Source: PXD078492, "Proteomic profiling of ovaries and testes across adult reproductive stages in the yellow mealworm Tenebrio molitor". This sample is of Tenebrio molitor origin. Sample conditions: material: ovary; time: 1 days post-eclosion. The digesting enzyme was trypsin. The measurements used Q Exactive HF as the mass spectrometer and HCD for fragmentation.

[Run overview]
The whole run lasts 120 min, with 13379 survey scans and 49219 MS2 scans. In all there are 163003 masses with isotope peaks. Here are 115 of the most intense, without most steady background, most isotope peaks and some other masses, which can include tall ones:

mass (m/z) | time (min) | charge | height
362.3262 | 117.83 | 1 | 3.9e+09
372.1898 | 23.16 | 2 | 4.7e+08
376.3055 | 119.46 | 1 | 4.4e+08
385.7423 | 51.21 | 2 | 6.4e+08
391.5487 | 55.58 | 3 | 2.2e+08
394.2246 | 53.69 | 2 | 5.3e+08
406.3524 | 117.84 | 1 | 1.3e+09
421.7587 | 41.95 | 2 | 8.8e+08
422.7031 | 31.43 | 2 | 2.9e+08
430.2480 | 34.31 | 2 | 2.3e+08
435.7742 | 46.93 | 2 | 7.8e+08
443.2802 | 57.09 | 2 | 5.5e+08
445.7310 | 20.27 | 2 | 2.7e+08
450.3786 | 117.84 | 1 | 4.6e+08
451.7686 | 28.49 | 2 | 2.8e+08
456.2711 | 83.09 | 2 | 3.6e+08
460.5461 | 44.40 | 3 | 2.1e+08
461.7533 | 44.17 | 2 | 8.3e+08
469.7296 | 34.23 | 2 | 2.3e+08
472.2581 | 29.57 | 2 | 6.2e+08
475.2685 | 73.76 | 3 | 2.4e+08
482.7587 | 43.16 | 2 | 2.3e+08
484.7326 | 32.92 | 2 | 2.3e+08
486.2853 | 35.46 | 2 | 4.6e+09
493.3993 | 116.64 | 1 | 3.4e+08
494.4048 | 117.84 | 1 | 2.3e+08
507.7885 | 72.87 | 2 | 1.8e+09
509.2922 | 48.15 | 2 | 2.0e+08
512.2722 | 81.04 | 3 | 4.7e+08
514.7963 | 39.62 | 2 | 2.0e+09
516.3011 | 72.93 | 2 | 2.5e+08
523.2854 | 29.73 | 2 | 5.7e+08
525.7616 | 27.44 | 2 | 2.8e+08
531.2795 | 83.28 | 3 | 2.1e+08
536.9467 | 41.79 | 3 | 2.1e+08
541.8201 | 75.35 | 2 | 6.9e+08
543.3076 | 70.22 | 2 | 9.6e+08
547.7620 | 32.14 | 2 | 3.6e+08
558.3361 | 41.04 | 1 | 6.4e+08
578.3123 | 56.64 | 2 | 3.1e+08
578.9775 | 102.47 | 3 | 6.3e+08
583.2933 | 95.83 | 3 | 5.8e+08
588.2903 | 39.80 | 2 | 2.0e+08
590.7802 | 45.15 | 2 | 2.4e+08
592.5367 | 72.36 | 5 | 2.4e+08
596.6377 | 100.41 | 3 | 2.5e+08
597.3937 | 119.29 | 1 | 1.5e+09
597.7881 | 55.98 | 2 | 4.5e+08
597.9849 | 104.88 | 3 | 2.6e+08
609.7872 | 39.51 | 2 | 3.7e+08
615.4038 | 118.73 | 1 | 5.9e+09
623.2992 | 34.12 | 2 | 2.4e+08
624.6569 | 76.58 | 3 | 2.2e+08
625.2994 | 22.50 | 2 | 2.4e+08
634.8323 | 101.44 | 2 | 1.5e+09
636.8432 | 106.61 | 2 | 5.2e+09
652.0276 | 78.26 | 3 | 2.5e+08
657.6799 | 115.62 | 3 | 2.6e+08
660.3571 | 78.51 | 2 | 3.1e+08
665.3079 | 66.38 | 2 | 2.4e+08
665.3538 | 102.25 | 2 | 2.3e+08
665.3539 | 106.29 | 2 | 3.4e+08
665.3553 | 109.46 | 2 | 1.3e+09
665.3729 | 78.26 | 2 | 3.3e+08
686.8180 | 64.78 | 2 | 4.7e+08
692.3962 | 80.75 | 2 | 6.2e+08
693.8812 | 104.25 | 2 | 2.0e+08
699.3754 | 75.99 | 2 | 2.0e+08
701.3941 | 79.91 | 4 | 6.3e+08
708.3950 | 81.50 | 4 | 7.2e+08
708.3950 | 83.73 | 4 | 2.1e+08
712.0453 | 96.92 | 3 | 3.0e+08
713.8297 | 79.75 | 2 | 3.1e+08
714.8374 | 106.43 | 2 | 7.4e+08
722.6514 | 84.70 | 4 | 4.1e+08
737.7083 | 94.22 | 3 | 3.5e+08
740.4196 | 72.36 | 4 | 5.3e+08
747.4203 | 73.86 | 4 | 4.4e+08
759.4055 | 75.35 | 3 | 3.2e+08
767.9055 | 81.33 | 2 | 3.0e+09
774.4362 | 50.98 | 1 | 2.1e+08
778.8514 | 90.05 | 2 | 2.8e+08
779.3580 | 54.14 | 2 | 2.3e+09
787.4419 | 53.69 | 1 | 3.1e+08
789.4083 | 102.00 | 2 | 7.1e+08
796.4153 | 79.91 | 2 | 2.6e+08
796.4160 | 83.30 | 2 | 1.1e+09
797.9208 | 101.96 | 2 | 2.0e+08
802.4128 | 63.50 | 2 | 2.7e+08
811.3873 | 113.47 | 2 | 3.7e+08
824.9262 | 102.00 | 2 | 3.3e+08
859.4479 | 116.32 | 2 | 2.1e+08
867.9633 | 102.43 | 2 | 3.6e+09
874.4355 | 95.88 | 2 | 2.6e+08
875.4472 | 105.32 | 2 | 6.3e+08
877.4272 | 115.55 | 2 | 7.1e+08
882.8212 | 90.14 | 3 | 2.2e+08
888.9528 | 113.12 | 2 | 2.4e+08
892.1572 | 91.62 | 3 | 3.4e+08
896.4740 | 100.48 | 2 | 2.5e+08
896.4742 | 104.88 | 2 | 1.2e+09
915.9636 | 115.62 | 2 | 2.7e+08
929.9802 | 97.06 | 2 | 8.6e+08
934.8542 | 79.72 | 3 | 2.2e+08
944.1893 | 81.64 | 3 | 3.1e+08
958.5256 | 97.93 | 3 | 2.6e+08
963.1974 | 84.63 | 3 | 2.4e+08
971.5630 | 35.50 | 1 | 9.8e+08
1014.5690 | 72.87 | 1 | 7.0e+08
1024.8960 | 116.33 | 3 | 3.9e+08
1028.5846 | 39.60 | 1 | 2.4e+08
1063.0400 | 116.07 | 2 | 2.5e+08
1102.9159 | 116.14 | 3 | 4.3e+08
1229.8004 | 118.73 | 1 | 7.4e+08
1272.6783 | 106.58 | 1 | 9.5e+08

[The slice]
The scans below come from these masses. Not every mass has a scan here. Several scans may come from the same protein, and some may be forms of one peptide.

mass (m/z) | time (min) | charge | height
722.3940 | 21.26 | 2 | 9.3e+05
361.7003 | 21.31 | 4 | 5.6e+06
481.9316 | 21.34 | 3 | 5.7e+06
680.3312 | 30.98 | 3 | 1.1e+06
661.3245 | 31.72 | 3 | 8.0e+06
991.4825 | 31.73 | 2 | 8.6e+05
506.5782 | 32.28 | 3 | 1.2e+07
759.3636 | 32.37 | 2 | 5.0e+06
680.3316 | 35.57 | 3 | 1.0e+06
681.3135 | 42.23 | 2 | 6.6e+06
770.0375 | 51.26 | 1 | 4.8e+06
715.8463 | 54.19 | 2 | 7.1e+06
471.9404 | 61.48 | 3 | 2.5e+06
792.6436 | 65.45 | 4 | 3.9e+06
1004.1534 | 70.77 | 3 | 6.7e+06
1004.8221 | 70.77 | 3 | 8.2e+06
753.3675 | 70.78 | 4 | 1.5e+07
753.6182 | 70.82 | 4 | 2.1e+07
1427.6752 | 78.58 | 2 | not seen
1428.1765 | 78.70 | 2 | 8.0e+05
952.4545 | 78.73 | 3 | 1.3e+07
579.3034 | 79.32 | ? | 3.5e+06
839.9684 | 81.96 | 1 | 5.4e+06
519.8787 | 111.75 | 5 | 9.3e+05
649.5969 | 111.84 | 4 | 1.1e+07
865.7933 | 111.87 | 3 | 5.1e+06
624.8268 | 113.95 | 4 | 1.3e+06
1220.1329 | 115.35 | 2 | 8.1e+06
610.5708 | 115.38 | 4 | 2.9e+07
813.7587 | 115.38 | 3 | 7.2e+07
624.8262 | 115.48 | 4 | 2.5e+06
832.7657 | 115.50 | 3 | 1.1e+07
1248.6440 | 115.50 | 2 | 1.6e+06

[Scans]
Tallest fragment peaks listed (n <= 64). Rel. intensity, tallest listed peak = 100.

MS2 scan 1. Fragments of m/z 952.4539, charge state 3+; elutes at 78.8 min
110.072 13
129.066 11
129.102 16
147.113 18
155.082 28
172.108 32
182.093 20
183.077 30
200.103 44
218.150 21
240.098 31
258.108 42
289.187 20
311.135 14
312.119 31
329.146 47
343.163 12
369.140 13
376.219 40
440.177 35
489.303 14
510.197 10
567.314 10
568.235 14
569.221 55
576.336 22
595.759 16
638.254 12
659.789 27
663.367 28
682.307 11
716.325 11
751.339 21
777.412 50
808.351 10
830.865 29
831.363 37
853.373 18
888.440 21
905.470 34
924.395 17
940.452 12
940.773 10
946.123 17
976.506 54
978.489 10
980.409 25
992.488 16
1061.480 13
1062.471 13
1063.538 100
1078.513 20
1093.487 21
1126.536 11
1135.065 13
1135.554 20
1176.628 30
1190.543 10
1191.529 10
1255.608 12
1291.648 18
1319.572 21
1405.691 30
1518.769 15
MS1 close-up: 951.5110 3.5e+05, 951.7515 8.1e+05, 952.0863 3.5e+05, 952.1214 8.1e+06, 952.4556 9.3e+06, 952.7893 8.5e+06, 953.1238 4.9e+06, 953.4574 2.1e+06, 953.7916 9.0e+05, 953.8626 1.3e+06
Fragment assignments: y1 +K at 147.113, y2 +A at 218.150, y3 +A at 289.187, y4 +S at 376.219, y5 +L at 489.303, y6 +S at 576.336, y7 +S at 663.367, y8 +N at 777.412, y9 +Q at 905.470, y10 +A at 976.506, y11 +S at 1063.538, y12 +L at 1176.628, y13 +D at 1291.648, y14 +N at 1405.691, y15 +L at 1518.769, y17^2 +EQ at 888.440, y19^2 +AH at 992.488, y21^2 +GD at 1078.513, y22^2 +L at 1135.065, b2 +QA at 200.103, b3 +E at 329.146, y1-H2O at 129.102, y22-NH3^2 at 1126.536, b2-H2O at 182.093, b2-NH3 at 183.077, b3-H2O at 311.135, b3-NH3 at 312.119, b4-NH3 at 440.177, b5-H2O at 568.235, b5-NH3 at 569.221, b6-NH3 at 682.307, b8-H2O at 853.373, b11-H2O^2 at 595.759, b12-H2O^2 at 659.789, b13-H2O^2 at 716.325, b15-H2O^2 at 830.865, b15-NH3^2 at 831.363, a2 at 172.108, p-H2O^3 at 946.123, int. EQ-H2O at 240.098, int. EQ at 258.108, int. LND at 343.163, imm. H at 110.072
Hits: {"QAEQELGDAHEQLNDLSAQNSSLSAAK with an M+1 precursor": "99%"}
From: Myosin heavy chain, muscle (GEV33_005107, A0A8J6HQ90)

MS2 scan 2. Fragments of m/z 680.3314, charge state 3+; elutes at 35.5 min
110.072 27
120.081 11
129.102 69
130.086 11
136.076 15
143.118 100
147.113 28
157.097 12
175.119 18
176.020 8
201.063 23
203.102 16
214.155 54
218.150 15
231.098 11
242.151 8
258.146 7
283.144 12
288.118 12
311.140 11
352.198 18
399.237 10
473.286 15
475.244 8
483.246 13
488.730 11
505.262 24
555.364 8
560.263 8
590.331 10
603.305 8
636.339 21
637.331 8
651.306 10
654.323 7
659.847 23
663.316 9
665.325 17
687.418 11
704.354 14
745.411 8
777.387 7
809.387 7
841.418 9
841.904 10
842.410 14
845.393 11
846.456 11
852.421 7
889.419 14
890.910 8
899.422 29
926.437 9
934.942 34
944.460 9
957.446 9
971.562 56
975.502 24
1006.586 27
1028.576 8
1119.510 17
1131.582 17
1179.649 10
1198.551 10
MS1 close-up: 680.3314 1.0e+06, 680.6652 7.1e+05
Fragment assignments: y1 +K at 147.113, y4 +TQE at 505.262, y6 +AQ at 704.354, y7 +H at 841.418, y13^2 at 777.387, y14^2 +E at 841.904, y15^2 +D at 899.422, y16^2 +A at 934.942, b2 +[Carbamidomethyl]-LA at 242.151, y1-H2O at 129.102, y1-NH3 at 130.086, y2-H2O at 258.146, y15-NH3^2 at 890.910, y16-NH3^2 at 926.437, b14-H2O^2 at 809.387, a1 at 143.118, a2 at 214.155, int. ELR at 399.237, imm. H at 110.072, y14^2 M+1 at 842.410
Hits: {"[Carbamidomethyl]-LADELRAEQDHAQTQEK": "85%"}
From: Myosin heavy chain, muscle (GEV33_005107, A0A8J6HQ90)

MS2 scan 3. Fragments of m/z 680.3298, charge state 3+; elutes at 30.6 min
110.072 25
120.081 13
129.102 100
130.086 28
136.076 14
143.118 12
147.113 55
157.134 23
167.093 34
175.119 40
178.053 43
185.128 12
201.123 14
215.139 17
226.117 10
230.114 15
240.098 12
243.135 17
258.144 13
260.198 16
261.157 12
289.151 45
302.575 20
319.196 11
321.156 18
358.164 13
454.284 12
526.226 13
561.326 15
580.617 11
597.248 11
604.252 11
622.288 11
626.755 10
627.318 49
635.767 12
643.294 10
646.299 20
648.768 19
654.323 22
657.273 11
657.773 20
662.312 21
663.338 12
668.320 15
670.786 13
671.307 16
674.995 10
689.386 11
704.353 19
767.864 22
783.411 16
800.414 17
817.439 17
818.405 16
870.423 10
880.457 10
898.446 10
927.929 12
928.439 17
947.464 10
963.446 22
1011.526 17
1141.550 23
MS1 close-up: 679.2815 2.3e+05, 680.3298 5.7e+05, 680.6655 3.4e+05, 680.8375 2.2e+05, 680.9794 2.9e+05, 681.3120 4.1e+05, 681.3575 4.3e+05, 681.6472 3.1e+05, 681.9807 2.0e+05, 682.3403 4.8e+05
Fragment assignments: y1 +K at 147.113, y6 at 704.353, y11^2 at 671.307, y14^2 +ELR at 870.423, y14^3 at 580.617, y15^2 +D at 927.929, y16^2 +A at 963.446, b2 +LA at 185.128, b8 at 898.446, b10 +QD at 1141.550, b11^2 +H[Carbamidomethyl] at 668.320, b13^2 +AQ at 767.864, b14^2 +T at 818.405, y1-H2O at 129.102, y1-NH3 at 130.086, y2-H2O at 258.144, y11-H2O^2 at 662.312, b8-H2O at 880.457, a2 at 157.134, int. DEL at 358.164, imm. H at 110.072, y15^2 M+1 at 928.439
Hits: {"LADELRAEQDH[Carbamidomethyl]AQTQEK": "90%"}
From: Myosin heavy chain, muscle (GEV33_005107, A0A8J6HQ90)

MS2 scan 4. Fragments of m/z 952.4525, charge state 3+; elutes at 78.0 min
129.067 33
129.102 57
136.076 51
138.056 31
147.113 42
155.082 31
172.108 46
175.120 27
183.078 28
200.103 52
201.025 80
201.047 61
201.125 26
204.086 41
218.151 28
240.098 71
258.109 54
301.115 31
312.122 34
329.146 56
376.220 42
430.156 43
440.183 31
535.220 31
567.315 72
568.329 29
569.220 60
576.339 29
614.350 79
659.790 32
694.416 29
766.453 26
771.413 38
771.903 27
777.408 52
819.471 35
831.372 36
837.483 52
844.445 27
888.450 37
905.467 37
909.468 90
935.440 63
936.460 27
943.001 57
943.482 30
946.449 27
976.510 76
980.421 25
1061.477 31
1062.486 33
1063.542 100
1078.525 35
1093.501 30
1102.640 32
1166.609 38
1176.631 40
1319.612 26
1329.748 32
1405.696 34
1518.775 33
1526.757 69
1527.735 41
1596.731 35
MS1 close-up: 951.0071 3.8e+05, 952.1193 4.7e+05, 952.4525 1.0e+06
Fragment assignments: y1 +K at 147.113, y2 +A at 218.151, y4 +SA at 376.220, y6 +SL at 576.339, y8 +NS at 777.408, y9 +Q at 905.467, y10 +A at 976.510, y11 +S at 1063.542, y12 +L at 1176.631, y14 +ND at 1405.696, y15 +L at 1518.775, y17^2 +EQ at 888.450, y21^2 at 1078.525, b2 +QA at 200.103, b3 +E at 329.146, y1-H2O at 129.102, y2-NH3 at 201.125, y25-NH3^2 at 1319.612, b2-NH3 at 183.078, b3-NH3 at 312.122, b4-NH3 at 440.183, b5-NH3 at 569.220, b10-H2O at 1061.477, b12-H2O^2 at 659.790, b15-NH3^2 at 831.372, a2 at 172.108, p-NH3^3 at 946.449, b10-H2O M+1 at 1062.486
Hits: {"QAEQELGDAHEQLNDLSAQNSSLSAAK with an M+1 precursor": "98%"}
From: Myosin heavy chain, muscle (GEV33_005107, A0A8J6HQ90)

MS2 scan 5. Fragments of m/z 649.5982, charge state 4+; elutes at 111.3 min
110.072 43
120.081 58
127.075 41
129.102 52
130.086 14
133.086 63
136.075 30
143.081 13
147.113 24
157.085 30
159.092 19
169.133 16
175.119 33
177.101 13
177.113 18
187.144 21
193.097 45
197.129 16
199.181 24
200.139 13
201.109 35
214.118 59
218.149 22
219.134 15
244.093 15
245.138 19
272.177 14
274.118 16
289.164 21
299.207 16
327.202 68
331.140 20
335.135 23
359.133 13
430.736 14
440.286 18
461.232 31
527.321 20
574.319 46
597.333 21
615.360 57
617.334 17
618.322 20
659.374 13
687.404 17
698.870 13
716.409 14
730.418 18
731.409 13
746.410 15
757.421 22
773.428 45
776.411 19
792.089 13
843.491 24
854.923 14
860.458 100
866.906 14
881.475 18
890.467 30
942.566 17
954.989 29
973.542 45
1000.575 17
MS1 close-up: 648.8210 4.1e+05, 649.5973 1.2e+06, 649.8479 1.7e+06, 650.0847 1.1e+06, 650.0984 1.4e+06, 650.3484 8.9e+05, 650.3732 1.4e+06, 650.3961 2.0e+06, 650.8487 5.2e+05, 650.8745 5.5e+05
Fragment assignments: y1 +K at 147.113, y2 +A at 218.149, y4 +NE at 461.232, y5 +L at 574.319, y6 +L at 687.404, b6 at 757.421, b13^2 at 776.411, b15^2 +LD at 890.467, b16^2 +E at 954.989, y1-H2O at 129.102, y1-NH3 at 130.086, y2-H2O at 200.139, y15-NH3^2 at 854.923, imm. H at 110.072
Hits: {"RKLETELQTLHSDLDELLNEAK": "90%"}
From: Myosin heavy chain, muscle (GEV33_005107, A0A8J6HQ90)

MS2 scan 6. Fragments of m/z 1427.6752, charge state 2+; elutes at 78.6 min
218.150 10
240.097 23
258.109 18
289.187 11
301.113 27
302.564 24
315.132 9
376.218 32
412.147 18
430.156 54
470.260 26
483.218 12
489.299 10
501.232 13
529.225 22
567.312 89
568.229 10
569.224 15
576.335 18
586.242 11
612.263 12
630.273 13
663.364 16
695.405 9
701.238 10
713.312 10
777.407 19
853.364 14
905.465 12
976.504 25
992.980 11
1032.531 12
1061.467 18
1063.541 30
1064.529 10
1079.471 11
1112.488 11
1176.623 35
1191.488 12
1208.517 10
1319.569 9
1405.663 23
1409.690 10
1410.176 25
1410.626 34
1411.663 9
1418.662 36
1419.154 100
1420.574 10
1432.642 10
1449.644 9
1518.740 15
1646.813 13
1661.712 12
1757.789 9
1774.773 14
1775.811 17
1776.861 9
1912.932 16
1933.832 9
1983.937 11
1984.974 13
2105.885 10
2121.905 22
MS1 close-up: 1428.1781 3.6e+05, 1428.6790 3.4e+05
Fragment assignments: y2 +AK at 218.150, y3 +A at 289.187, y4 +S at 376.218, y5 +L at 489.299, y6 +S at 576.335, y7 +S at 663.364, y8 +N at 777.407, y9 +Q at 905.465, y10 +A at 976.504, y11 +S at 1063.541, y12 +L at 1176.623, y16 at 1646.813, y18 +HE at 1912.932, y19 +A at 1983.937, b5 at 586.242, b10 at 1079.471, b11 +E at 1208.517, b13 +QL at 1449.644, b5-H2O at 568.229, b5-NH3 at 569.224, b8-H2O at 853.364, b10-H2O at 1061.467, b11-NH3 at 1191.488, b13-NH3 at 1432.642, b15-NH3 at 1661.712, b16-NH3 at 1774.773, p-H2O^2 at 1418.662, p-NH3^2 at 1419.154, int. EQ-H2O at 240.097, int. EQ at 258.109
Hits: {"QAEQELGDAHEQLNDLSAQNSSLSAAK": "98%"}
From: Myosin heavy chain, muscle (GEV33_005107, A0A8J6HQ90)

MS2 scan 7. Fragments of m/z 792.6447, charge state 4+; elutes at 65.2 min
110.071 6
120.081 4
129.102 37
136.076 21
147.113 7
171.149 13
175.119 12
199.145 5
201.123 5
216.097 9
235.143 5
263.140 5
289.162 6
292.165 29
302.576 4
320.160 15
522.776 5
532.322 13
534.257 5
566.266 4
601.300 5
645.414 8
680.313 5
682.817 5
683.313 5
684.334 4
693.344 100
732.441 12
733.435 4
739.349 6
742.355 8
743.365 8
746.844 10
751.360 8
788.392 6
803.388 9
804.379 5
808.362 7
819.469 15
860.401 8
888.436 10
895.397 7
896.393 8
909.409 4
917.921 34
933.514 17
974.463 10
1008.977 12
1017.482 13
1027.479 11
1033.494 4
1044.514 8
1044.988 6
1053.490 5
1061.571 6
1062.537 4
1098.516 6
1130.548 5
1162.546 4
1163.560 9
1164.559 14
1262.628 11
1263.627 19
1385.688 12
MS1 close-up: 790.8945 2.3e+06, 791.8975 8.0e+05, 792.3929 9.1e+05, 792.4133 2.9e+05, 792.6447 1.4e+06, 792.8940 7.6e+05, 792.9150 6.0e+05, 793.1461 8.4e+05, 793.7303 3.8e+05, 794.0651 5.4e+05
Fragment assignments: y1 +R at 175.119, y5 at 532.322, y6 +L at 645.414, y7 +S at 732.441, y8 +S at 819.469, y9 +N at 933.514, y10 +Q at 1061.571, b6 at 742.355, b9 +LGD at 1027.479, b10 +A at 1098.516, b12^2 +HE at 682.817, b13^2 +Q at 746.844, b14^2 +L at 803.388, b15^2 +N at 860.401, b16^2 +D at 917.921, b17^2 +L at 974.463, b19^2 +SA at 1053.490, y10-NH3^2 at 522.776, b16-NH3^2 at 909.409, b18-H2O^2 at 1008.977, b19-NH3^2 at 1044.988, imm. H at 110.071, b12^2 M+1 at 683.313, b6 M+1 at 743.365
Hits: {"RQAEQELGDAHEQLNDLSAQNSSLSAAKR with an M+1 precursor": "99%"}
From: Myosin heavy chain, muscle (GEV33_005107, A0A8J6HQ90)

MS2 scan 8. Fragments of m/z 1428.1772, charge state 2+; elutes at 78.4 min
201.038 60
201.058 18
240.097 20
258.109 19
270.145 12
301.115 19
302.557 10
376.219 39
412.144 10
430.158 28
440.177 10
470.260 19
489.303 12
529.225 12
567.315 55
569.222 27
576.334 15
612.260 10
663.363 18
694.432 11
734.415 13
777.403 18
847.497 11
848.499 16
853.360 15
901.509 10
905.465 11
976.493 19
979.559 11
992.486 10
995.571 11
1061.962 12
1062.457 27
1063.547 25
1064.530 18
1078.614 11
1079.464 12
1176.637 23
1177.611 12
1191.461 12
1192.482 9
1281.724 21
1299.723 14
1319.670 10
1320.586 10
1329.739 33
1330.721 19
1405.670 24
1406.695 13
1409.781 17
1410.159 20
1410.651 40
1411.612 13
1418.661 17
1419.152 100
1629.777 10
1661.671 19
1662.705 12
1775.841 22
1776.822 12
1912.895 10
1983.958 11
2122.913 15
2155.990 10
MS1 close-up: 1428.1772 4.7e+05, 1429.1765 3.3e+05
Fragment assignments: y4 at 376.219, y5 +L at 489.303, y6 +S at 576.334, y7 +S at 663.363, y8 +N at 777.403, y9 +Q at 905.465, y10 +A at 976.493, y11 +S at 1063.547, y12 +L at 1176.637, y14 +ND at 1405.670, y17 +EQL at 1775.841, y18 +H at 1912.895, y19 +A at 1983.958, y19^2 at 992.486, y21 +GD at 2155.990, b10 at 1079.464, y16-NH3 at 1629.777, b4-NH3 at 440.177, b5-NH3 at 569.222, b8-H2O at 853.360, b10-NH3 at 1062.457, b11-NH3 at 1191.461, b15-NH3 at 1661.671, p-H2O^2 at 1418.661, p-NH3^2 at 1419.152
Hits: {"QAEQELGDAHEQLNDLSAQNSSLSAAK with an M+1 precursor": "98%"}
From: Myosin heavy chain, muscle (GEV33_005107, A0A8J6HQ90)

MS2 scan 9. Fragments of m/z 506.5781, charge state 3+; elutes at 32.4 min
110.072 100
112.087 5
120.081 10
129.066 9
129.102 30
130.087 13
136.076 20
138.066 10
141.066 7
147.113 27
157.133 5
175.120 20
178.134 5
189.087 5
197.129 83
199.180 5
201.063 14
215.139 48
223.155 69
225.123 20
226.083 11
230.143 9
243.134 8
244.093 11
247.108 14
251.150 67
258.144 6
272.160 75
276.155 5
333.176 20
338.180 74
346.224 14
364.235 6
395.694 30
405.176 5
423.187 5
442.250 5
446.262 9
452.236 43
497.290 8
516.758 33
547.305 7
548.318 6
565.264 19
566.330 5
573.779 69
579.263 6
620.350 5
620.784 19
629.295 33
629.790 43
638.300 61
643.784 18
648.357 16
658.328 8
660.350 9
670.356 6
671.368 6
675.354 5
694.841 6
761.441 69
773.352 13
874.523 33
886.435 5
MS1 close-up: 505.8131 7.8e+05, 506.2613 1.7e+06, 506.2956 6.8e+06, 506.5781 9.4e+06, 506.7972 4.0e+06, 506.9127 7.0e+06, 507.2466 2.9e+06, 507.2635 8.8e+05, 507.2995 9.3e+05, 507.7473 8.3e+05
Fragment assignments: y1 +R at 175.120, y3^2 +QR at 230.143, y5 +SE at 675.354, y5^2 at 338.180, y6^2 +D at 395.694, y7^2 +L at 452.236, y8^2 +E at 516.758, y9^2 +N at 573.779, y10^2 +E at 638.300, y11^2 +L at 694.841, b2 +EL at 243.134, y3-NH3 at 442.250, y5-NH3 at 658.328, y6-NH3 at 773.352, y7-NH3 at 886.435, y9-NH3^2 at 565.264, y10-H2O^2 at 629.295, y10-NH3^2 at 629.790, b2-H2O at 225.123, a2 at 215.139, imm. R-NH3 at 112.087
Hits: {"ELENELDSEQRR": "99%"}
From: Myosin heavy chain, muscle (GEV33_005107, A0A8J6HQ90)

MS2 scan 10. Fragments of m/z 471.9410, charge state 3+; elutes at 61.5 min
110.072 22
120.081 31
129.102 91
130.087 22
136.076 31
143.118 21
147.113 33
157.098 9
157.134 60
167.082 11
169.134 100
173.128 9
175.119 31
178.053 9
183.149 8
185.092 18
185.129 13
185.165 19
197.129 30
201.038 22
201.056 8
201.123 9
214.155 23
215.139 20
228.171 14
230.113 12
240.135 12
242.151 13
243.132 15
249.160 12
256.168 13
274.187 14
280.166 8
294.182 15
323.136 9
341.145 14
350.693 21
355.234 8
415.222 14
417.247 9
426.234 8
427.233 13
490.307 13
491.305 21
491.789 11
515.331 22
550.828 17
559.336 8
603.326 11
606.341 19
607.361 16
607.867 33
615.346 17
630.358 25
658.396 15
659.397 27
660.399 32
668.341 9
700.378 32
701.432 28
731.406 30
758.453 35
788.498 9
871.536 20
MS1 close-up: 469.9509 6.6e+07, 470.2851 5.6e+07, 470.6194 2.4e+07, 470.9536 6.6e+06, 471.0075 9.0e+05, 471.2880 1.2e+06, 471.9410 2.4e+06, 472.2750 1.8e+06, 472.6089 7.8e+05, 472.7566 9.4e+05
Fragment assignments: y1 +R at 175.119, y2 +V at 274.187, y4 +LQ at 515.331, y5 +D at 630.358, y6 +K at 758.453, y7 +I at 871.536, y9^2 +TQ at 550.828, y10^2 +E at 615.346, b2 +AL at 185.129, b4 +ET at 415.222, y8-NH3^2 at 491.789, y10-H2O^2 at 606.341, a2 at 157.134
Hits: {"ALETQIKDLQVR": "99%"}
From: Myosin heavy chain, muscle (GEV33_005107, A0A8J6HQ90)

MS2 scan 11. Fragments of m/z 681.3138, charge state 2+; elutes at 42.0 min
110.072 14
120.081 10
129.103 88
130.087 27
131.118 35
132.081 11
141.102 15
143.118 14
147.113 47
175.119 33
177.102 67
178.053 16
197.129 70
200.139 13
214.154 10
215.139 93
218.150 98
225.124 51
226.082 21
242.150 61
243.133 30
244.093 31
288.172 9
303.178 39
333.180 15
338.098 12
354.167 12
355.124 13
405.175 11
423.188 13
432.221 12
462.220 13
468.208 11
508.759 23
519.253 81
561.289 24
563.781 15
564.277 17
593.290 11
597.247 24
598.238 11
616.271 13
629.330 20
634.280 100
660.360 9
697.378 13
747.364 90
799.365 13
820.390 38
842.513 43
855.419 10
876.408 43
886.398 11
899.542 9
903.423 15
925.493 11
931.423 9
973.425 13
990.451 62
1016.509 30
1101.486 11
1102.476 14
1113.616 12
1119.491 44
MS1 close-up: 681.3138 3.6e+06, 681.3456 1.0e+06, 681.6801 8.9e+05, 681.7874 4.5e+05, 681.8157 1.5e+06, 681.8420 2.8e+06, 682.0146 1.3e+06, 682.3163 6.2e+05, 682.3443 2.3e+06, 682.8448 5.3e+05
Compared with scan 9, this peptide measures about 156.10 Da lighter. The peaks in common include that scan's b2 and y1. Moved by the same mass: scan 9's y5 to 519.253 (y4 here).
Fragment assignments: y1 +R at 175.119, y2 +Q at 303.178, y3 +E at 432.221, y4 +S at 519.253, y5 +D at 634.280, y6 +L at 747.364, y7 +E at 876.408, y8 +N at 990.451, y9 +E at 1119.491, b2 +EL at 243.133, y5-H2O at 616.271, y8-NH3 at 973.425, y9-H2O at 1101.486, y9-NH3 at 1102.476, b2-H2O at 225.124, b3-H2O at 354.167, b4-H2O at 468.208, b5-H2O at 597.247, b5-NH3 at 598.238, a2 at 215.139, int. EN-H2O at 226.082, int. EN at 244.093
Hits: {"ELENELDSEQR": "99%"}
From: Myosin heavy chain, muscle (GEV33_005107, A0A8J6HQ90)

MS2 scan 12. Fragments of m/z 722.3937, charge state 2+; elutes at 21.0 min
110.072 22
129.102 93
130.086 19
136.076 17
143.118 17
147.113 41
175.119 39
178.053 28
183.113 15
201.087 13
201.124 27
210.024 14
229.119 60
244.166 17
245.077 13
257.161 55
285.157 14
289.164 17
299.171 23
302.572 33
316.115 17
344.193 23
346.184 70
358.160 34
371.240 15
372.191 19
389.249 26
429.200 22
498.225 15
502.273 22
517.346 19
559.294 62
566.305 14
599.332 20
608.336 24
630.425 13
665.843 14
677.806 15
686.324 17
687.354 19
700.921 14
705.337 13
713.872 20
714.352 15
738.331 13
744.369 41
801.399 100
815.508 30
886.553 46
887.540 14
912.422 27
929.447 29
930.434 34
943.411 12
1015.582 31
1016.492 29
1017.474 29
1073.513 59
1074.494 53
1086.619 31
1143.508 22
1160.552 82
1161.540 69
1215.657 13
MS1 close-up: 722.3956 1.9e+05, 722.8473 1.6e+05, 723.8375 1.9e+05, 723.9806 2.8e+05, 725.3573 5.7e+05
Fragment assignments: y1 +K at 147.113, y4 +GGK at 389.249, y5 +K at 517.346, y6 +L at 630.425, y8 +NA at 815.508, y9 +A at 886.553, y10 +E at 1015.582, y11 +A at 1086.619, y12 +E at 1215.657, y12^2 at 608.336, y13^2 +D at 665.843, b2 +LD at 229.119, b3 +E at 358.160, b4 +A at 429.200, y1-H2O at 129.102, y1-NH3 at 130.086, y4-H2O at 371.240, y12-H2O^2 at 599.332, a2 at 201.124, p-NH3^2 at 713.872, int. NAL at 299.171, int. DEA at 316.115
Hits: {"LDEAEANALKGGKK": "99%"}
From: Myosin heavy chain, muscle (GEV33_005107, A0A8J6HQ90)
Probably mixed in: GGGLSGSQGGQGGVGGGR [z=2] - y1 at 175.119, b4 at 285.157, y3 at 289.164, y4 at 346.184, y6 at 502.273, y7 at 559.294, y8 at 687.354, y9 at 744.369, y10 at 801.399, y11 at 929.447

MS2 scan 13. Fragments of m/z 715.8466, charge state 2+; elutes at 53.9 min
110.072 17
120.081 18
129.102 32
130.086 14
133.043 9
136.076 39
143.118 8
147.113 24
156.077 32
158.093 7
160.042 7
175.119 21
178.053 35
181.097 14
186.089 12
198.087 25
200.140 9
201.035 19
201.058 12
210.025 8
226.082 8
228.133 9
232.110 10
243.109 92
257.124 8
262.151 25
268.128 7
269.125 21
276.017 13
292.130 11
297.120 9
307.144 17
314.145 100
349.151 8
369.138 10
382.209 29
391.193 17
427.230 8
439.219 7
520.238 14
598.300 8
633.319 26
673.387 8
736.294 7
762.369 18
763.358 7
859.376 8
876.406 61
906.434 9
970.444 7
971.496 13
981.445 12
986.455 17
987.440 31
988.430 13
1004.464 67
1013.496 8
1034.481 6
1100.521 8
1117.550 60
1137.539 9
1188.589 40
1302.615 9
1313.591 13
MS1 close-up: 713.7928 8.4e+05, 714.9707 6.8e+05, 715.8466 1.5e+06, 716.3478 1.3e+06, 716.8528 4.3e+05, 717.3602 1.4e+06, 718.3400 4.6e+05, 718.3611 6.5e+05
Fragment assignments: y1 +R at 175.119, y2 +S at 262.151, y3 +E at 391.193, y4 +E at 520.238, y5 +L at 633.319, y6 +E at 762.369, y7 +N at 876.406, y8 +Q at 1004.464, y9 +L at 1117.550, y10 +A at 1188.589, y11 +N at 1302.615, b2 +[Carbamidomethyl]-AN at 243.109, b3 +A at 314.145, b4 +L at 427.230, y1-NH3 at 158.093, y7-NH3 at 859.376, y8-H2O at 986.455, y8-NH3 at 987.440, y9-NH3 at 1100.521, b2-NH3 at 226.082, b3-NH3 at 297.120, int. NA at 186.089
Hits: {"[Carbamidomethyl]-ANALQNELEESR": "80%"}
From: Myosin heavy chain, muscle (GEV33_005107, A0A8J6HQ90), if the peptide is right

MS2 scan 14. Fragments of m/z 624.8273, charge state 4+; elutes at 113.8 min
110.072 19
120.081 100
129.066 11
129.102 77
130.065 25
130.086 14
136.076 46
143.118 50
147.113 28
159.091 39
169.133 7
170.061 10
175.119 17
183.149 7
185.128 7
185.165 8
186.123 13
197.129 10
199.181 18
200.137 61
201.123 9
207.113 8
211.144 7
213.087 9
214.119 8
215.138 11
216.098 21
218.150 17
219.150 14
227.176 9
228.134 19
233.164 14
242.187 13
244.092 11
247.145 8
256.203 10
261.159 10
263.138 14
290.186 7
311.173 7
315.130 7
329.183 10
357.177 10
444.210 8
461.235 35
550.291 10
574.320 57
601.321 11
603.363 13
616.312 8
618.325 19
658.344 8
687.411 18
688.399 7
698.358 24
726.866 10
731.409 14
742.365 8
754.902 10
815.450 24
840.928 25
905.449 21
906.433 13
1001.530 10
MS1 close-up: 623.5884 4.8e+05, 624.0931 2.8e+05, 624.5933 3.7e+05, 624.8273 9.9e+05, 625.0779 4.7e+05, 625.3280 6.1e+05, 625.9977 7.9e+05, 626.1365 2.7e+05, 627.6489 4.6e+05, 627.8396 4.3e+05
Compared with scan 5, the neutral mass is about 99.08 Da lighter. Recurring here: that scan's y1, y2, y4 and y5. Shifted by that mass, divided by the ion's charge: scan 5's b15^2 to 840.928 (b14^2 here), b16^2 to 905.449 (b15^2 here).
Fragment assignments: y1 +K at 147.113, y2 +A at 218.150, y4 +NE at 461.235, y5 +L at 574.320, b2 +KL at 242.187, b5 +ETE at 601.321, b12^2 at 698.358, b13^2 +L at 754.902, b14^2 +D[Carbamidomethyl] at 840.928, b15^2 +E at 905.449, y1-H2O at 129.102, y1-NH3 at 130.086, y2-NH3 at 201.123, y3-H2O at 329.183, y4-NH3 at 444.210, int. NEA at 315.130, int. LNE at 357.177, imm. H at 110.072
Hits: {"KLETELQTLHSDLD[Carbamidomethyl]ELLNEAK": "50%", "KLETELQTLHSDLDE[Carbamidomethyl]LLNEAK": "10%", "KLETELQTLH[Carbamidomethyl]SDLDELLNEAK": "10%", "[Carbamidomethyl]-KLETELQTLHSDLDELLNEAK": "10%"}
From: Myosin heavy chain, muscle (GEV33_005107, A0A8J6HQ90), if the peptide is right

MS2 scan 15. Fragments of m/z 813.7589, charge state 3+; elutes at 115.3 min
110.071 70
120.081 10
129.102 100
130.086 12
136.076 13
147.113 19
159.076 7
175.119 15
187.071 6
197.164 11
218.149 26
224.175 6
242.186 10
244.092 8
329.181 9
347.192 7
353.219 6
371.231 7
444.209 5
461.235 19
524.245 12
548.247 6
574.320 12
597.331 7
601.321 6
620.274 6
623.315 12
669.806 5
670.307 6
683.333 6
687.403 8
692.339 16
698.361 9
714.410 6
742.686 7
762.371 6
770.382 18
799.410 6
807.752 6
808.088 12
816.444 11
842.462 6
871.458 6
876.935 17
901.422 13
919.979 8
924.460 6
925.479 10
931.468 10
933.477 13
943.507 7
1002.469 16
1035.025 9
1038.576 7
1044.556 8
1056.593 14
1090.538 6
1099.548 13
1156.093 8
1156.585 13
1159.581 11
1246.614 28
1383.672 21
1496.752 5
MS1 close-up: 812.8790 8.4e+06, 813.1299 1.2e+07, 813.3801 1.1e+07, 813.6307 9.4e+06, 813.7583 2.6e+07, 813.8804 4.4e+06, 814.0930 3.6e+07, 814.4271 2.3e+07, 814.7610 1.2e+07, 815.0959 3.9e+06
Against scan 5, the neutral mass is about 156.11 Da lighter. Recurring here: scan 5's y1, y2, y4, y5 and y6. Moved by the same mass, divided by the ion's charge: scan 5's b6 to 601.321 (b5 here), b13^2 to 698.361 (b12^2 here), b16^2 to 876.935 (b15^2 here).
Fragment assignments: y1 +K at 147.113, y2 +A at 218.149, y3 +E at 347.192, y4 +N at 461.235, y5 +L at 574.320, y6 +L at 687.403, y7 +E at 816.444, y8 +D at 931.468, y9 +L at 1044.556, y10 +D at 1159.581, y11 +S at 1246.614, y12 +H at 1383.672, y12^2 at 692.339, y13 +L at 1496.752, y14^2 +T at 799.410, y16^2 +LQ at 919.979, y18^2 +TE at 1035.025, y19^2 +E at 1099.548, y20^2 +L at 1156.093, b2 +KL at 242.186, b3 +E at 371.231, b5 +TE at 601.321, b6 +L at 714.410, b7 +Q at 842.462, b8 +T at 943.507, b9 +L at 1056.593, b10^2 +H at 597.331, b12^2 +SD at 698.361, b15^2 +LDE at 876.935, b16^2 +L at 933.477, y1-H2O at 129.102, y1-NH3 at 130.086, y3-H2O at 329.181, y4-NH3 at 444.209, y12-H2O^2 at 683.333, y19-H2O^2 at 1090.538, b2-H2O at 224.175, b3-H2O at 353.219, b9-H2O at 1038.576, p-H2O^3 at 807.752, p-NH3^3 at 808.088, int. NE at 244.092, imm. H at 110.071, y20^2 M+1 at 1156.585
Hits: {"KLETELQTLHSDLDELLNEAK": "99%"}
From: Myosin heavy chain, muscle (GEV33_005107, A0A8J6HQ90)

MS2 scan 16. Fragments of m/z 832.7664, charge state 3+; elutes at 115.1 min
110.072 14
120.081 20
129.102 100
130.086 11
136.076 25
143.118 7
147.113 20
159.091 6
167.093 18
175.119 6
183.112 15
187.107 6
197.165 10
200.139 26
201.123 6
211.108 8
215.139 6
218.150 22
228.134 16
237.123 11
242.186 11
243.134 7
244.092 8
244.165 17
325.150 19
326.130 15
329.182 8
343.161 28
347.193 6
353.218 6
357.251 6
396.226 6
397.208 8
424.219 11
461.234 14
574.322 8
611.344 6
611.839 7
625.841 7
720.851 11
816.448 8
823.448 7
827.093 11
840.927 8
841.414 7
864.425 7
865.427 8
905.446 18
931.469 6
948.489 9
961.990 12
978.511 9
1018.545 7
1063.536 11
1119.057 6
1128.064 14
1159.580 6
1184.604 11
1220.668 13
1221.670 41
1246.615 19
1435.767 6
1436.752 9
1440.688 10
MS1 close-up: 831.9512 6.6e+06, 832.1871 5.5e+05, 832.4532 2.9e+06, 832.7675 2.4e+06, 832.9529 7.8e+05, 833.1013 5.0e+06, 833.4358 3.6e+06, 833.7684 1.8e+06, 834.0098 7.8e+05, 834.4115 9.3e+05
Against scan 15, this peptide measures about 57.02 Da heavier. Shared peaks include that scan's y2, y3, y4, y5, y7, y8, y10 and y11. Moved by the same mass, divided by the ion's charge: that scan's b10^2 to 625.841, b15^2 to 905.446, b16^2 to 961.990, y12 to 1440.688, y12^2 to 720.851.
Fragment assignments: y1 +K at 147.113, y2 +A at 218.150, y3 +E at 347.193, y4 +N at 461.234, y5 +L at 574.322, y7 +EL at 816.448, y8 +D at 931.469, y10 +DL at 1159.580, y11 +S at 1246.615, y12 +H[Carbamidomethyl] at 1440.688, y12^2 at 720.851, y16^2 at 948.489, y18^2 +TE at 1063.536, y19^2 +E at 1128.064, y20^2 +L at 1184.604, b2 +KL at 242.186, b10^2 at 625.841, b14^2 at 840.927, b15^2 +E at 905.446, b16^2 +L at 961.990, y1-H2O at 129.102, y1-NH3 at 130.086, y2-H2O at 200.139, y2-NH3 at 201.123, y3-H2O at 329.182, y19-H2O^2 at 1119.057, b3-H2O at 353.218, p-NH3^3 at 827.093, imm. H at 110.072
Hits: {"KLETELQTLH[Carbamidomethyl]SDLDELLNEAK": "90%"}
From: Myosin heavy chain, muscle (GEV33_005107, A0A8J6HQ90)

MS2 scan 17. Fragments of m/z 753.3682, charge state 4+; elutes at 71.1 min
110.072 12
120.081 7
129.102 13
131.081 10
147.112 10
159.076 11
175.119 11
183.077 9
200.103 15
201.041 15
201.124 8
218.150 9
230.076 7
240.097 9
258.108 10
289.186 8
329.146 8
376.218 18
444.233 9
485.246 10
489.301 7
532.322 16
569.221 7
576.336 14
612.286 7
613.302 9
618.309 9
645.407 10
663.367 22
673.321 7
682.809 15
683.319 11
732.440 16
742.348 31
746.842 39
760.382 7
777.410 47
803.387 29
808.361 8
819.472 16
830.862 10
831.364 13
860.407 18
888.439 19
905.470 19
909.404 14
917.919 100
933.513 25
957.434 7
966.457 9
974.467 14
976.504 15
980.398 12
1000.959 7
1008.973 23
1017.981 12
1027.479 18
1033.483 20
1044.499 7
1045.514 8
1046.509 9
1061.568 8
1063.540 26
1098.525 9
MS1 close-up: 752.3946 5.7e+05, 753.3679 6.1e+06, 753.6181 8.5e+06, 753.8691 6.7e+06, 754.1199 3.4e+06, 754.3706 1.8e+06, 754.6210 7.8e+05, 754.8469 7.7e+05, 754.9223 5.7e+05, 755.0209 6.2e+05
Relative to scan 6, this peptide measures about 156.11 Da heavier. Shared peaks include scan 6's y4, y5, y6, y7, y8, y9, y10 and y11. Moved by the same mass: scan 6's b5 to 742.348 (b6 here).
Fragment assignments: y1 +K at 147.112, y2 +A at 218.150, y3 +A at 289.186, y4 +S at 376.218, y5 +L at 489.301, y6 +S at 576.336, y7 +S at 663.367, y8 +N at 777.410, y9 +Q at 905.470, y10 +A at 976.504, y11 +S at 1063.540, y17^2 at 888.439, b4 at 485.246, b5 +Q at 613.302, b6 +E at 742.348, b9 +LGD at 1027.479, b10 +A at 1098.525, b12^2 +HE at 682.809, b13^2 +Q at 746.842, b14^2 +L at 803.387, b15^2 +N at 860.407, b16^2 +D at 917.919, b16^3 at 612.286, b17^2 +L at 974.467, b18^2 +S at 1017.981, y1-H2O at 129.102, y2-NH3 at 201.124, y8-NH3 at 760.382, y9-H2O^2 at 444.233, y11-H2O at 1045.514, y11-NH3 at 1046.509, b16-NH3^2 at 909.404, b18-H2O^2 at 1008.973, b19-H2O^2 at 1044.499, int. SA-CO at 131.081, int. SA at 159.076, int. QA at 200.103, int. ND at 230.076, int. EQ-H2O at 240.097, int. EQ at 258.108, int. QAE at 329.146, imm. H at 110.072
Hits: {"RQAEQELGDAHEQLNDLSAQNSSLSAAK": "99%"}
From: Myosin heavy chain, muscle (GEV33_005107, A0A8J6HQ90)

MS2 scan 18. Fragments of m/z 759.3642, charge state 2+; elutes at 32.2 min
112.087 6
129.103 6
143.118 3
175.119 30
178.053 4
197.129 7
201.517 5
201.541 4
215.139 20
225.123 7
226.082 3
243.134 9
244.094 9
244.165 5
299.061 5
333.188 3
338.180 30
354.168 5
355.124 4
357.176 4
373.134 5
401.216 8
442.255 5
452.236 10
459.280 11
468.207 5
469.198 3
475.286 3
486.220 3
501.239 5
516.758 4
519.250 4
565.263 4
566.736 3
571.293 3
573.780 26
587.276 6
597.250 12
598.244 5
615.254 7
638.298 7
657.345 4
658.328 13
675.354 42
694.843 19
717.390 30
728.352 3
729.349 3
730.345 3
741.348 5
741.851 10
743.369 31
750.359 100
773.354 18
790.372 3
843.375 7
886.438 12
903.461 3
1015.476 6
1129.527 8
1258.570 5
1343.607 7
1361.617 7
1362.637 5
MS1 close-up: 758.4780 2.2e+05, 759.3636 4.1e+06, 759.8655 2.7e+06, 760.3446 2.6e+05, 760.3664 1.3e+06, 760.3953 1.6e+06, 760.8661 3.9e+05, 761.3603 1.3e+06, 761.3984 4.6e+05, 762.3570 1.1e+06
The same neutral mass as scan 9, in a different charge state and at about the same time. Shared peaks include that scan's b2, y1, y5, y7^2, y8^2, y9^2, y10^2 and y11^2.
Fragment assignments: y1 +R at 175.119, y3 +QR at 459.280, y5 +SE at 675.354, y7 +LD at 903.461, y7^2 at 452.236, y8^2 +E at 516.758, y9^2 +N at 573.780, y10^2 +E at 638.298, y11^2 +L at 694.843, b2 +EL at 243.134, b4 +EN at 486.220, b6 +EL at 728.352, b7 +D at 843.375, b11 at 1343.607, y3-NH3 at 442.255, y4-NH3 at 571.293, y5-H2O at 657.345, y5-NH3 at 658.328, y6-NH3 at 773.354, y7-NH3 at 886.438, y8-NH3 at 1015.476, y9-NH3 at 1129.527, y9-NH3^2 at 565.263, y10-NH3 at 1258.570, b2-H2O at 225.123, b3-H2O at 354.168, b4-H2O at 468.207, b4-NH3 at 469.198, b5-H2O at 597.250, a2 at 215.139, p-H2O^2 at 750.359, int. EN-H2O at 226.082, int. EN at 244.094, int. ENE-H2O at 355.124, int. LEN at 357.176, int. ENE at 373.134, int. SEQR at 501.239, imm. R-NH3 at 112.087
Hits: {"ELENELDSEQRR": "99%"}
From: Myosin heavy chain, muscle (GEV33_005107, A0A8J6HQ90)

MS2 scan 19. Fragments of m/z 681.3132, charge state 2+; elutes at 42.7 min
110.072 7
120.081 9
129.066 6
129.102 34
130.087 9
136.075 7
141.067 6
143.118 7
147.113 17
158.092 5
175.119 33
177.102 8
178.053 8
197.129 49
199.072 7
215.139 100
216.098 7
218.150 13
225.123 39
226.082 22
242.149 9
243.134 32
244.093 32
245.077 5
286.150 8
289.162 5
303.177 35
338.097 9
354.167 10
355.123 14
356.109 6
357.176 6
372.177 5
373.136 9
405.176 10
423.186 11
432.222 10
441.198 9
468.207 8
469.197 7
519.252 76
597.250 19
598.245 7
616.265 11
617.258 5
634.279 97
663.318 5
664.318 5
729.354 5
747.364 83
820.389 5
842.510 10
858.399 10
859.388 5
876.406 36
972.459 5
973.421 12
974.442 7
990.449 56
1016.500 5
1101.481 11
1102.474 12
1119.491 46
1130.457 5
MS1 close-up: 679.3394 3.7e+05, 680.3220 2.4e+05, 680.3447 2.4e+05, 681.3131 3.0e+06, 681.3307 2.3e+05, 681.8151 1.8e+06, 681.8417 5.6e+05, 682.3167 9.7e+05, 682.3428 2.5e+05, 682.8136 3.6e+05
The same precursor as scan 11. Shared peaks include that scan's y2, y3, y4, y5, y6, y7, y8 and y9.
Fragment assignments: y1 +R at 175.119, y2 +Q at 303.177, y3 +E at 432.222, y4 +S at 519.252, y5 +D at 634.279, y6 +L at 747.364, y7 +E at 876.406, y8 +N at 990.449, y9 +E at 1119.491, b2 +EL at 243.134, b3 +E at 372.177, y1-NH3 at 158.092, y2-NH3 at 286.150, y5-H2O at 616.265, y5-NH3 at 617.258, y6-H2O at 729.354, y7-H2O at 858.399, y8-NH3 at 973.421, y9-H2O at 1101.481, y9-NH3 at 1102.474, b2-H2O at 225.123, b3-H2O at 354.167, b4-H2O at 468.207, b4-NH3 at 469.197, b5-H2O at 597.250, a2 at 215.139, int. EN-CO at 216.098, int. EN-H2O at 226.082, int. EN at 244.093, int. ENE-H2O at 355.123, int. LEN at 357.176, int. ENE at 373.136
Hits: {"ELENELDSEQR": "99%"}
From: Myosin heavy chain, muscle (GEV33_005107, A0A8J6HQ90)

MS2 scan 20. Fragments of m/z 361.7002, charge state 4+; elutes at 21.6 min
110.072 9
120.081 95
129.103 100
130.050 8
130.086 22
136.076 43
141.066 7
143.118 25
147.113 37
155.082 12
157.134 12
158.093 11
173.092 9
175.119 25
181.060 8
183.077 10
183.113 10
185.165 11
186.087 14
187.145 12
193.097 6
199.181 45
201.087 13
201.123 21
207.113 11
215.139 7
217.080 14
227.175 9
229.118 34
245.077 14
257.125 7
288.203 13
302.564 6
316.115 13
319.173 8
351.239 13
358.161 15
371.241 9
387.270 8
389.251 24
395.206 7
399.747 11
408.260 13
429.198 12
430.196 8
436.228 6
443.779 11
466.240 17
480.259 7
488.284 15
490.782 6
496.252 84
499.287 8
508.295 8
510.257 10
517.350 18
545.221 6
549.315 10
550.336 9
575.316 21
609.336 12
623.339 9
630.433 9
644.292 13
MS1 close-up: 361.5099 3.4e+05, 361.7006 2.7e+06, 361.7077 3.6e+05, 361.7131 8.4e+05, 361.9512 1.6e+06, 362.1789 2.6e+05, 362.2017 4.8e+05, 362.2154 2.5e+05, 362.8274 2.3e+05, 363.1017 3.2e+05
Same neutral mass as scan 12, in a different charge state. Recurring here: that scan's b2, b3, b4, y1, y4, y5 and y6.
Fragment assignments: y1 +K at 147.113, y4 +GGK at 389.251, y5 +K at 517.350, y6 +L at 630.433, y7^2 +A at 351.239, y8^2 +N at 408.260, y9^2 +A at 443.779, y10^2 +E at 508.295, b2 +LD at 229.118, b3 +E at 358.161, b4 +A at 429.198, y1-H2O at 129.103, y1-NH3 at 130.086, y4-H2O at 371.241, y8-NH3^2 at 399.747, y10-H2O^2 at 499.287, a2 at 201.123, int. ANA at 257.125, int. DEA at 316.115
Hits: {"LDEAEANALKGGKK": "99%"}
From: Myosin heavy chain, muscle (GEV33_005107, A0A8J6HQ90)

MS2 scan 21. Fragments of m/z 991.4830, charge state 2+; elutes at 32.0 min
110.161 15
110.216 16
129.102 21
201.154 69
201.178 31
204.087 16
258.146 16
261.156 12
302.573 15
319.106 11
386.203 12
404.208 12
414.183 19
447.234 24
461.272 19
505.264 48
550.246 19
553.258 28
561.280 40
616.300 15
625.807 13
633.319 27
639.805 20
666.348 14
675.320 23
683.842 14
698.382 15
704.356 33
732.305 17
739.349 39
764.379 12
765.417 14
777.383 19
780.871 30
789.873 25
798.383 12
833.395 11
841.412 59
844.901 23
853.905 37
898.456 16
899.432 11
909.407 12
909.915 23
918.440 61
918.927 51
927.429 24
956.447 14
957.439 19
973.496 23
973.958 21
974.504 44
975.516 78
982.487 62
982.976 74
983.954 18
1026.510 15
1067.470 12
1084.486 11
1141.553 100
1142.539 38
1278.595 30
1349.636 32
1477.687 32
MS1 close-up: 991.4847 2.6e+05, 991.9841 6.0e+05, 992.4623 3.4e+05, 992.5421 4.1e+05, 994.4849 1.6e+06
Against scan 3, the neutral mass is about 57.02 Da lighter. The peaks in common include that scan's b8, b10 and y6. Shifted by that mass, divided by the ion's charge: scan 3's b11^2 to 639.805, b13^2 to 739.349, y15^2 to 899.432.
Fragment assignments: y3 +QEK at 404.208, y4 +T at 505.264, y5 +Q at 633.319, y6 +A at 704.356, y7 +H at 841.412, y8 +D at 956.447, y9 +Q at 1084.486, y13^2 at 777.383, y15^2 +DE at 899.432, b6 at 698.382, b8 +AE at 898.456, b9 +Q at 1026.510, b10 +D at 1141.553, b11 +H at 1278.595, b11^2 at 639.805, b12 +A at 1349.636, b12^2 at 675.320, b13 +Q at 1477.687, b13^2 at 739.349, b14^2 +T at 789.873, b15^2 +Q at 853.905, b16^2 +E at 918.440, y1-H2O at 129.102, y2-H2O at 258.146, y3-H2O at 386.203, y5-NH3 at 616.300, y9-NH3 at 1067.470, y14-NH3^2 at 833.395, b14-H2O^2 at 780.871, b15-H2O^2 at 844.901, b16-H2O^2 at 909.407, b16-NH3^2 at 909.915, p-H2O^2 at 982.487, p-NH3^2 at 982.976
Hits: {"LADELRAEQDHAQTQEK": "99%"}
From: Myosin heavy chain, muscle (GEV33_005107, A0A8J6HQ90)

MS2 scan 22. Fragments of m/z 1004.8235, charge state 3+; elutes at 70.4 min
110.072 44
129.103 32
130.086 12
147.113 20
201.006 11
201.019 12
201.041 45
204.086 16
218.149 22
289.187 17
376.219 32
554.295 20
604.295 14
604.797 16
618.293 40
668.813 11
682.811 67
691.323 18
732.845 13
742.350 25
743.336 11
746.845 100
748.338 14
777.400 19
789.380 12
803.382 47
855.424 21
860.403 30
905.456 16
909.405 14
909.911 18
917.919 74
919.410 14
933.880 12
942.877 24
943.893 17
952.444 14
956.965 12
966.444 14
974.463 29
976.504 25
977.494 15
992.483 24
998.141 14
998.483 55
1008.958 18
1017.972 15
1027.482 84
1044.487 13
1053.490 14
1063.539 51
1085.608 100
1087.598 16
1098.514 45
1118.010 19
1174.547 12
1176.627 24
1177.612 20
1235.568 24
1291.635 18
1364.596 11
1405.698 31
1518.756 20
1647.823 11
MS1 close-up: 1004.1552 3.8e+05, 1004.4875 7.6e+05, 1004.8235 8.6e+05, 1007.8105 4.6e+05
Fragment assignments: y1 +K at 147.113, y2 +A at 218.149, y3 +A at 289.187, y4 +S at 376.219, y8 at 777.400, y9 +Q at 905.456, y10 +A at 976.504, y11 +S at 1063.539, y12 +L at 1176.627, y13 +D at 1291.635, y14 +N at 1405.698, y15 +L at 1518.756, y18^2 +HEQ at 956.965, y19^2 +A at 992.483, b6 at 742.350, b7 +L at 855.424, b9 +GD at 1027.482, b10 +A at 1098.514, b11 +H at 1235.568, b11^2 at 618.293, b12 +E at 1364.596, b12^2 at 682.811, b13^2 +Q at 746.845, b14^2 +L at 803.382, b15^2 +N at 860.403, b16^2 +D at 917.919, b17^2 +L at 974.463, b18^2 +S at 1017.972, b19^2 +A at 1053.490, b21^2 +QN at 1174.547, y1-H2O at 129.103, y1-NH3 at 130.086, b16-NH3^2 at 909.405, b18-H2O^2 at 1008.958, b19-H2O^2 at 1044.487, p-H2O^3 at 998.141, p-NH3^3 at 998.483, imm. H at 110.072, b16-NH3^2 M+1 at 909.911
Hits: {"RQAEQELGDAHEQLNDLSAQNSSLSAAK with an M+2 precursor": "99%"}
From: Myosin heavy chain, muscle (GEV33_005107, A0A8J6HQ90)

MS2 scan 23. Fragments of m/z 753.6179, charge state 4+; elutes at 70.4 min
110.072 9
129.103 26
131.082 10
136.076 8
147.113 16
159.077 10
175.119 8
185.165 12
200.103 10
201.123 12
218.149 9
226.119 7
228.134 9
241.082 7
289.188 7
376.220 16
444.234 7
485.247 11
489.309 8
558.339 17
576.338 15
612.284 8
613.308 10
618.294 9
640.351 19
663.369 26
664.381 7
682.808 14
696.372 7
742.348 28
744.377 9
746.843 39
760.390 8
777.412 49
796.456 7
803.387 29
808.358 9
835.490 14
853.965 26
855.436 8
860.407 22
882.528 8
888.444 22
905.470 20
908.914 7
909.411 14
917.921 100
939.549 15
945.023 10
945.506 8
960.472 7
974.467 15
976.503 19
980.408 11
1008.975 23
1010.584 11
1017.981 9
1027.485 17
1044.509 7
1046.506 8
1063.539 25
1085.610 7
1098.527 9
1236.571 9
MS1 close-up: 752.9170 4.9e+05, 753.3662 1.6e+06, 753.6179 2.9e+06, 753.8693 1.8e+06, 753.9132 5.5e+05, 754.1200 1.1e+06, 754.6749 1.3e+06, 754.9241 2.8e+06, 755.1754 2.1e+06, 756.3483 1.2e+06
Fragment assignments: y1 +K at 147.113, y2 +A at 218.149, y3 +A at 289.188, y4 +S at 376.220, y5 +L at 489.309, y6 +S at 576.338, y7 +S at 663.369, y8 +N at 777.412, y9 +Q at 905.470, y10 +A at 976.503, y11 +S at 1063.539, y17^2 at 888.444, b4 at 485.247, b5 +Q at 613.308, b6 +E at 742.348, b7 +L at 855.436, b9 +GD at 1027.485, b10 +A at 1098.527, b11^2 +H at 618.294, b12^2 +E at 682.808, b13^2 +Q at 746.843, b14^2 +L at 803.387, b15^2 +N at 860.407, b16^2 +D at 917.921, b16^3 at 612.284, b17^2 +L at 974.467, b18^2 +S at 1017.981, y1-H2O at 129.103, y2-NH3 at 201.123, y8-NH3 at 760.390, y9-H2O^2 at 444.234, y11-NH3 at 1046.506, b16-H2O^2 at 908.914, b16-NH3^2 at 909.411, b18-H2O^2 at 1008.975, int. SA-CO at 131.082, int. SA at 159.077, int. QA at 200.103, int. LN at 228.134, imm. H at 110.072
Hits: {"RQAEQELGDAHEQLNDLSAQNSSLSAAK with an M+1 precursor": "99%"}
From: Myosin heavy chain, muscle (GEV33_005107, A0A8J6HQ90)

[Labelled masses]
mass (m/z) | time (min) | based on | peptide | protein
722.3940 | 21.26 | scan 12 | LDEAEANALKGGKK | Myosin heavy chain, muscle (A0A8J6HQ90)
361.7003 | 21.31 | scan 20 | LDEAEANALKGGKK | Myosin heavy chain, muscle (A0A8J6HQ90)
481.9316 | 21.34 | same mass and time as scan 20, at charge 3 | LDEAEANALKGGKK | Myosin heavy chain, muscle (A0A8J6HQ90)
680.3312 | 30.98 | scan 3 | LADELRAEQDH[Carbamidomethyl]AQTQEK | Myosin heavy chain, muscle (A0A8J6HQ90)
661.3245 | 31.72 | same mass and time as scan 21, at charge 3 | LADELRAEQDHAQTQEK | Myosin heavy chain, muscle (A0A8J6HQ90)
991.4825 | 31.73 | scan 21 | LADELRAEQDHAQTQEK | Myosin heavy chain, muscle (A0A8J6HQ90)
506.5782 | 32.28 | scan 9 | ELENELDSEQRR | Myosin heavy chain, muscle (A0A8J6HQ90)
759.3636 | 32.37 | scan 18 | ELENELDSEQRR | Myosin heavy chain, muscle (A0A8J6HQ90)
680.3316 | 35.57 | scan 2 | [Carbamidomethyl]-LADELRAEQDHAQTQEK | Myosin heavy chain, muscle (A0A8J6HQ90)
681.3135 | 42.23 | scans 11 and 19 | ELENELDSEQR | Myosin heavy chain, muscle (A0A8J6HQ90)
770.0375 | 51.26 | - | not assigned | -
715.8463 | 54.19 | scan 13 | [Carbamidomethyl]-ANALQNELEESR (uncertain) | Myosin heavy chain, muscle (A0A8J6HQ90), if the peptide is right
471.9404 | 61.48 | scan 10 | ALETQIKDLQVR | Myosin heavy chain, muscle (A0A8J6HQ90)
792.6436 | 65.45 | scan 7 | RQAEQELGDAHEQLNDLSAQNSSLSAAKR with an M+1 precursor | Myosin heavy chain, muscle (A0A8J6HQ90)
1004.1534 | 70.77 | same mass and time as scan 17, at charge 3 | RQAEQELGDAHEQLNDLSAQNSSLSAAK | Myosin heavy chain, muscle (A0A8J6HQ90)
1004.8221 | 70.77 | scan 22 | RQAEQELGDAHEQLNDLSAQNSSLSAAK with an M+2 precursor | Myosin heavy chain, muscle (A0A8J6HQ90)
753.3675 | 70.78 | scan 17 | RQAEQELGDAHEQLNDLSAQNSSLSAAK | Myosin heavy chain, muscle (A0A8J6HQ90)
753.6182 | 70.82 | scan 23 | RQAEQELGDAHEQLNDLSAQNSSLSAAK with an M+1 precursor | Myosin heavy chain, muscle (A0A8J6HQ90)
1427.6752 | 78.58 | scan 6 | QAEQELGDAHEQLNDLSAQNSSLSAAK | Myosin heavy chain, muscle (A0A8J6HQ90)
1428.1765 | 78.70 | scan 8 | QAEQELGDAHEQLNDLSAQNSSLSAAK with an M+1 precursor | Myosin heavy chain, muscle (A0A8J6HQ90)
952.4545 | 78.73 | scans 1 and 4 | QAEQELGDAHEQLNDLSAQNSSLSAAK with an M+1 precursor | Myosin heavy chain, muscle (A0A8J6HQ90)
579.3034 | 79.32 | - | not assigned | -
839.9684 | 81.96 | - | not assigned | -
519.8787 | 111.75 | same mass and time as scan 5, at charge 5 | RKLETELQTLHSDLDELLNEAK | Myosin heavy chain, muscle (A0A8J6HQ90)
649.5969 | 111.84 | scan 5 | RKLETELQTLHSDLDELLNEAK | Myosin heavy chain, muscle (A0A8J6HQ90)
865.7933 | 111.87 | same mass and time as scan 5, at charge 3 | RKLETELQTLHSDLDELLNEAK | Myosin heavy chain, muscle (A0A8J6HQ90)
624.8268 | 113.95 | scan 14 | KLETELQTLHSDLD[Carbamidomethyl]ELLNEAK (uncertain) | Myosin heavy chain, muscle (A0A8J6HQ90), if the peptide is right
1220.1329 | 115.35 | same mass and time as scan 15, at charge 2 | KLETELQTLHSDLDELLNEAK | Myosin heavy chain, muscle (A0A8J6HQ90)
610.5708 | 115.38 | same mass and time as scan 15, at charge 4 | KLETELQTLHSDLDELLNEAK | Myosin heavy chain, muscle (A0A8J6HQ90)
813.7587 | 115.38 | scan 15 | KLETELQTLHSDLDELLNEAK | Myosin heavy chain, muscle (A0A8J6HQ90)
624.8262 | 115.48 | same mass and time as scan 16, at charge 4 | KLETELQTLH[Carbamidomethyl]SDLDELLNEAK | Myosin heavy chain, muscle (A0A8J6HQ90)
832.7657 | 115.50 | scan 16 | KLETELQTLH[Carbamidomethyl]SDLDELLNEAK | Myosin heavy chain, muscle (A0A8J6HQ90)
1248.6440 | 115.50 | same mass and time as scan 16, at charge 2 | KLETELQTLH[Carbamidomethyl]SDLDELLNEAK | Myosin heavy chain, muscle (A0A8J6HQ90)

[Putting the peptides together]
- Scans 1, 2, 3, 4, 5, 6, 7, 8, 9, 10, 11, 12, 15, 16, 17, 18, 19, 20, 21, 22 and 23: 10 peptides of Myosin heavy chain, muscle (GEV33_005107, A0A8J6HQ90). These scans cover residues 2102-2151, 2167-2183, 2187-2212 and 2223-2234 of its 2370 residues. Scans 13 and 14 may belong here too.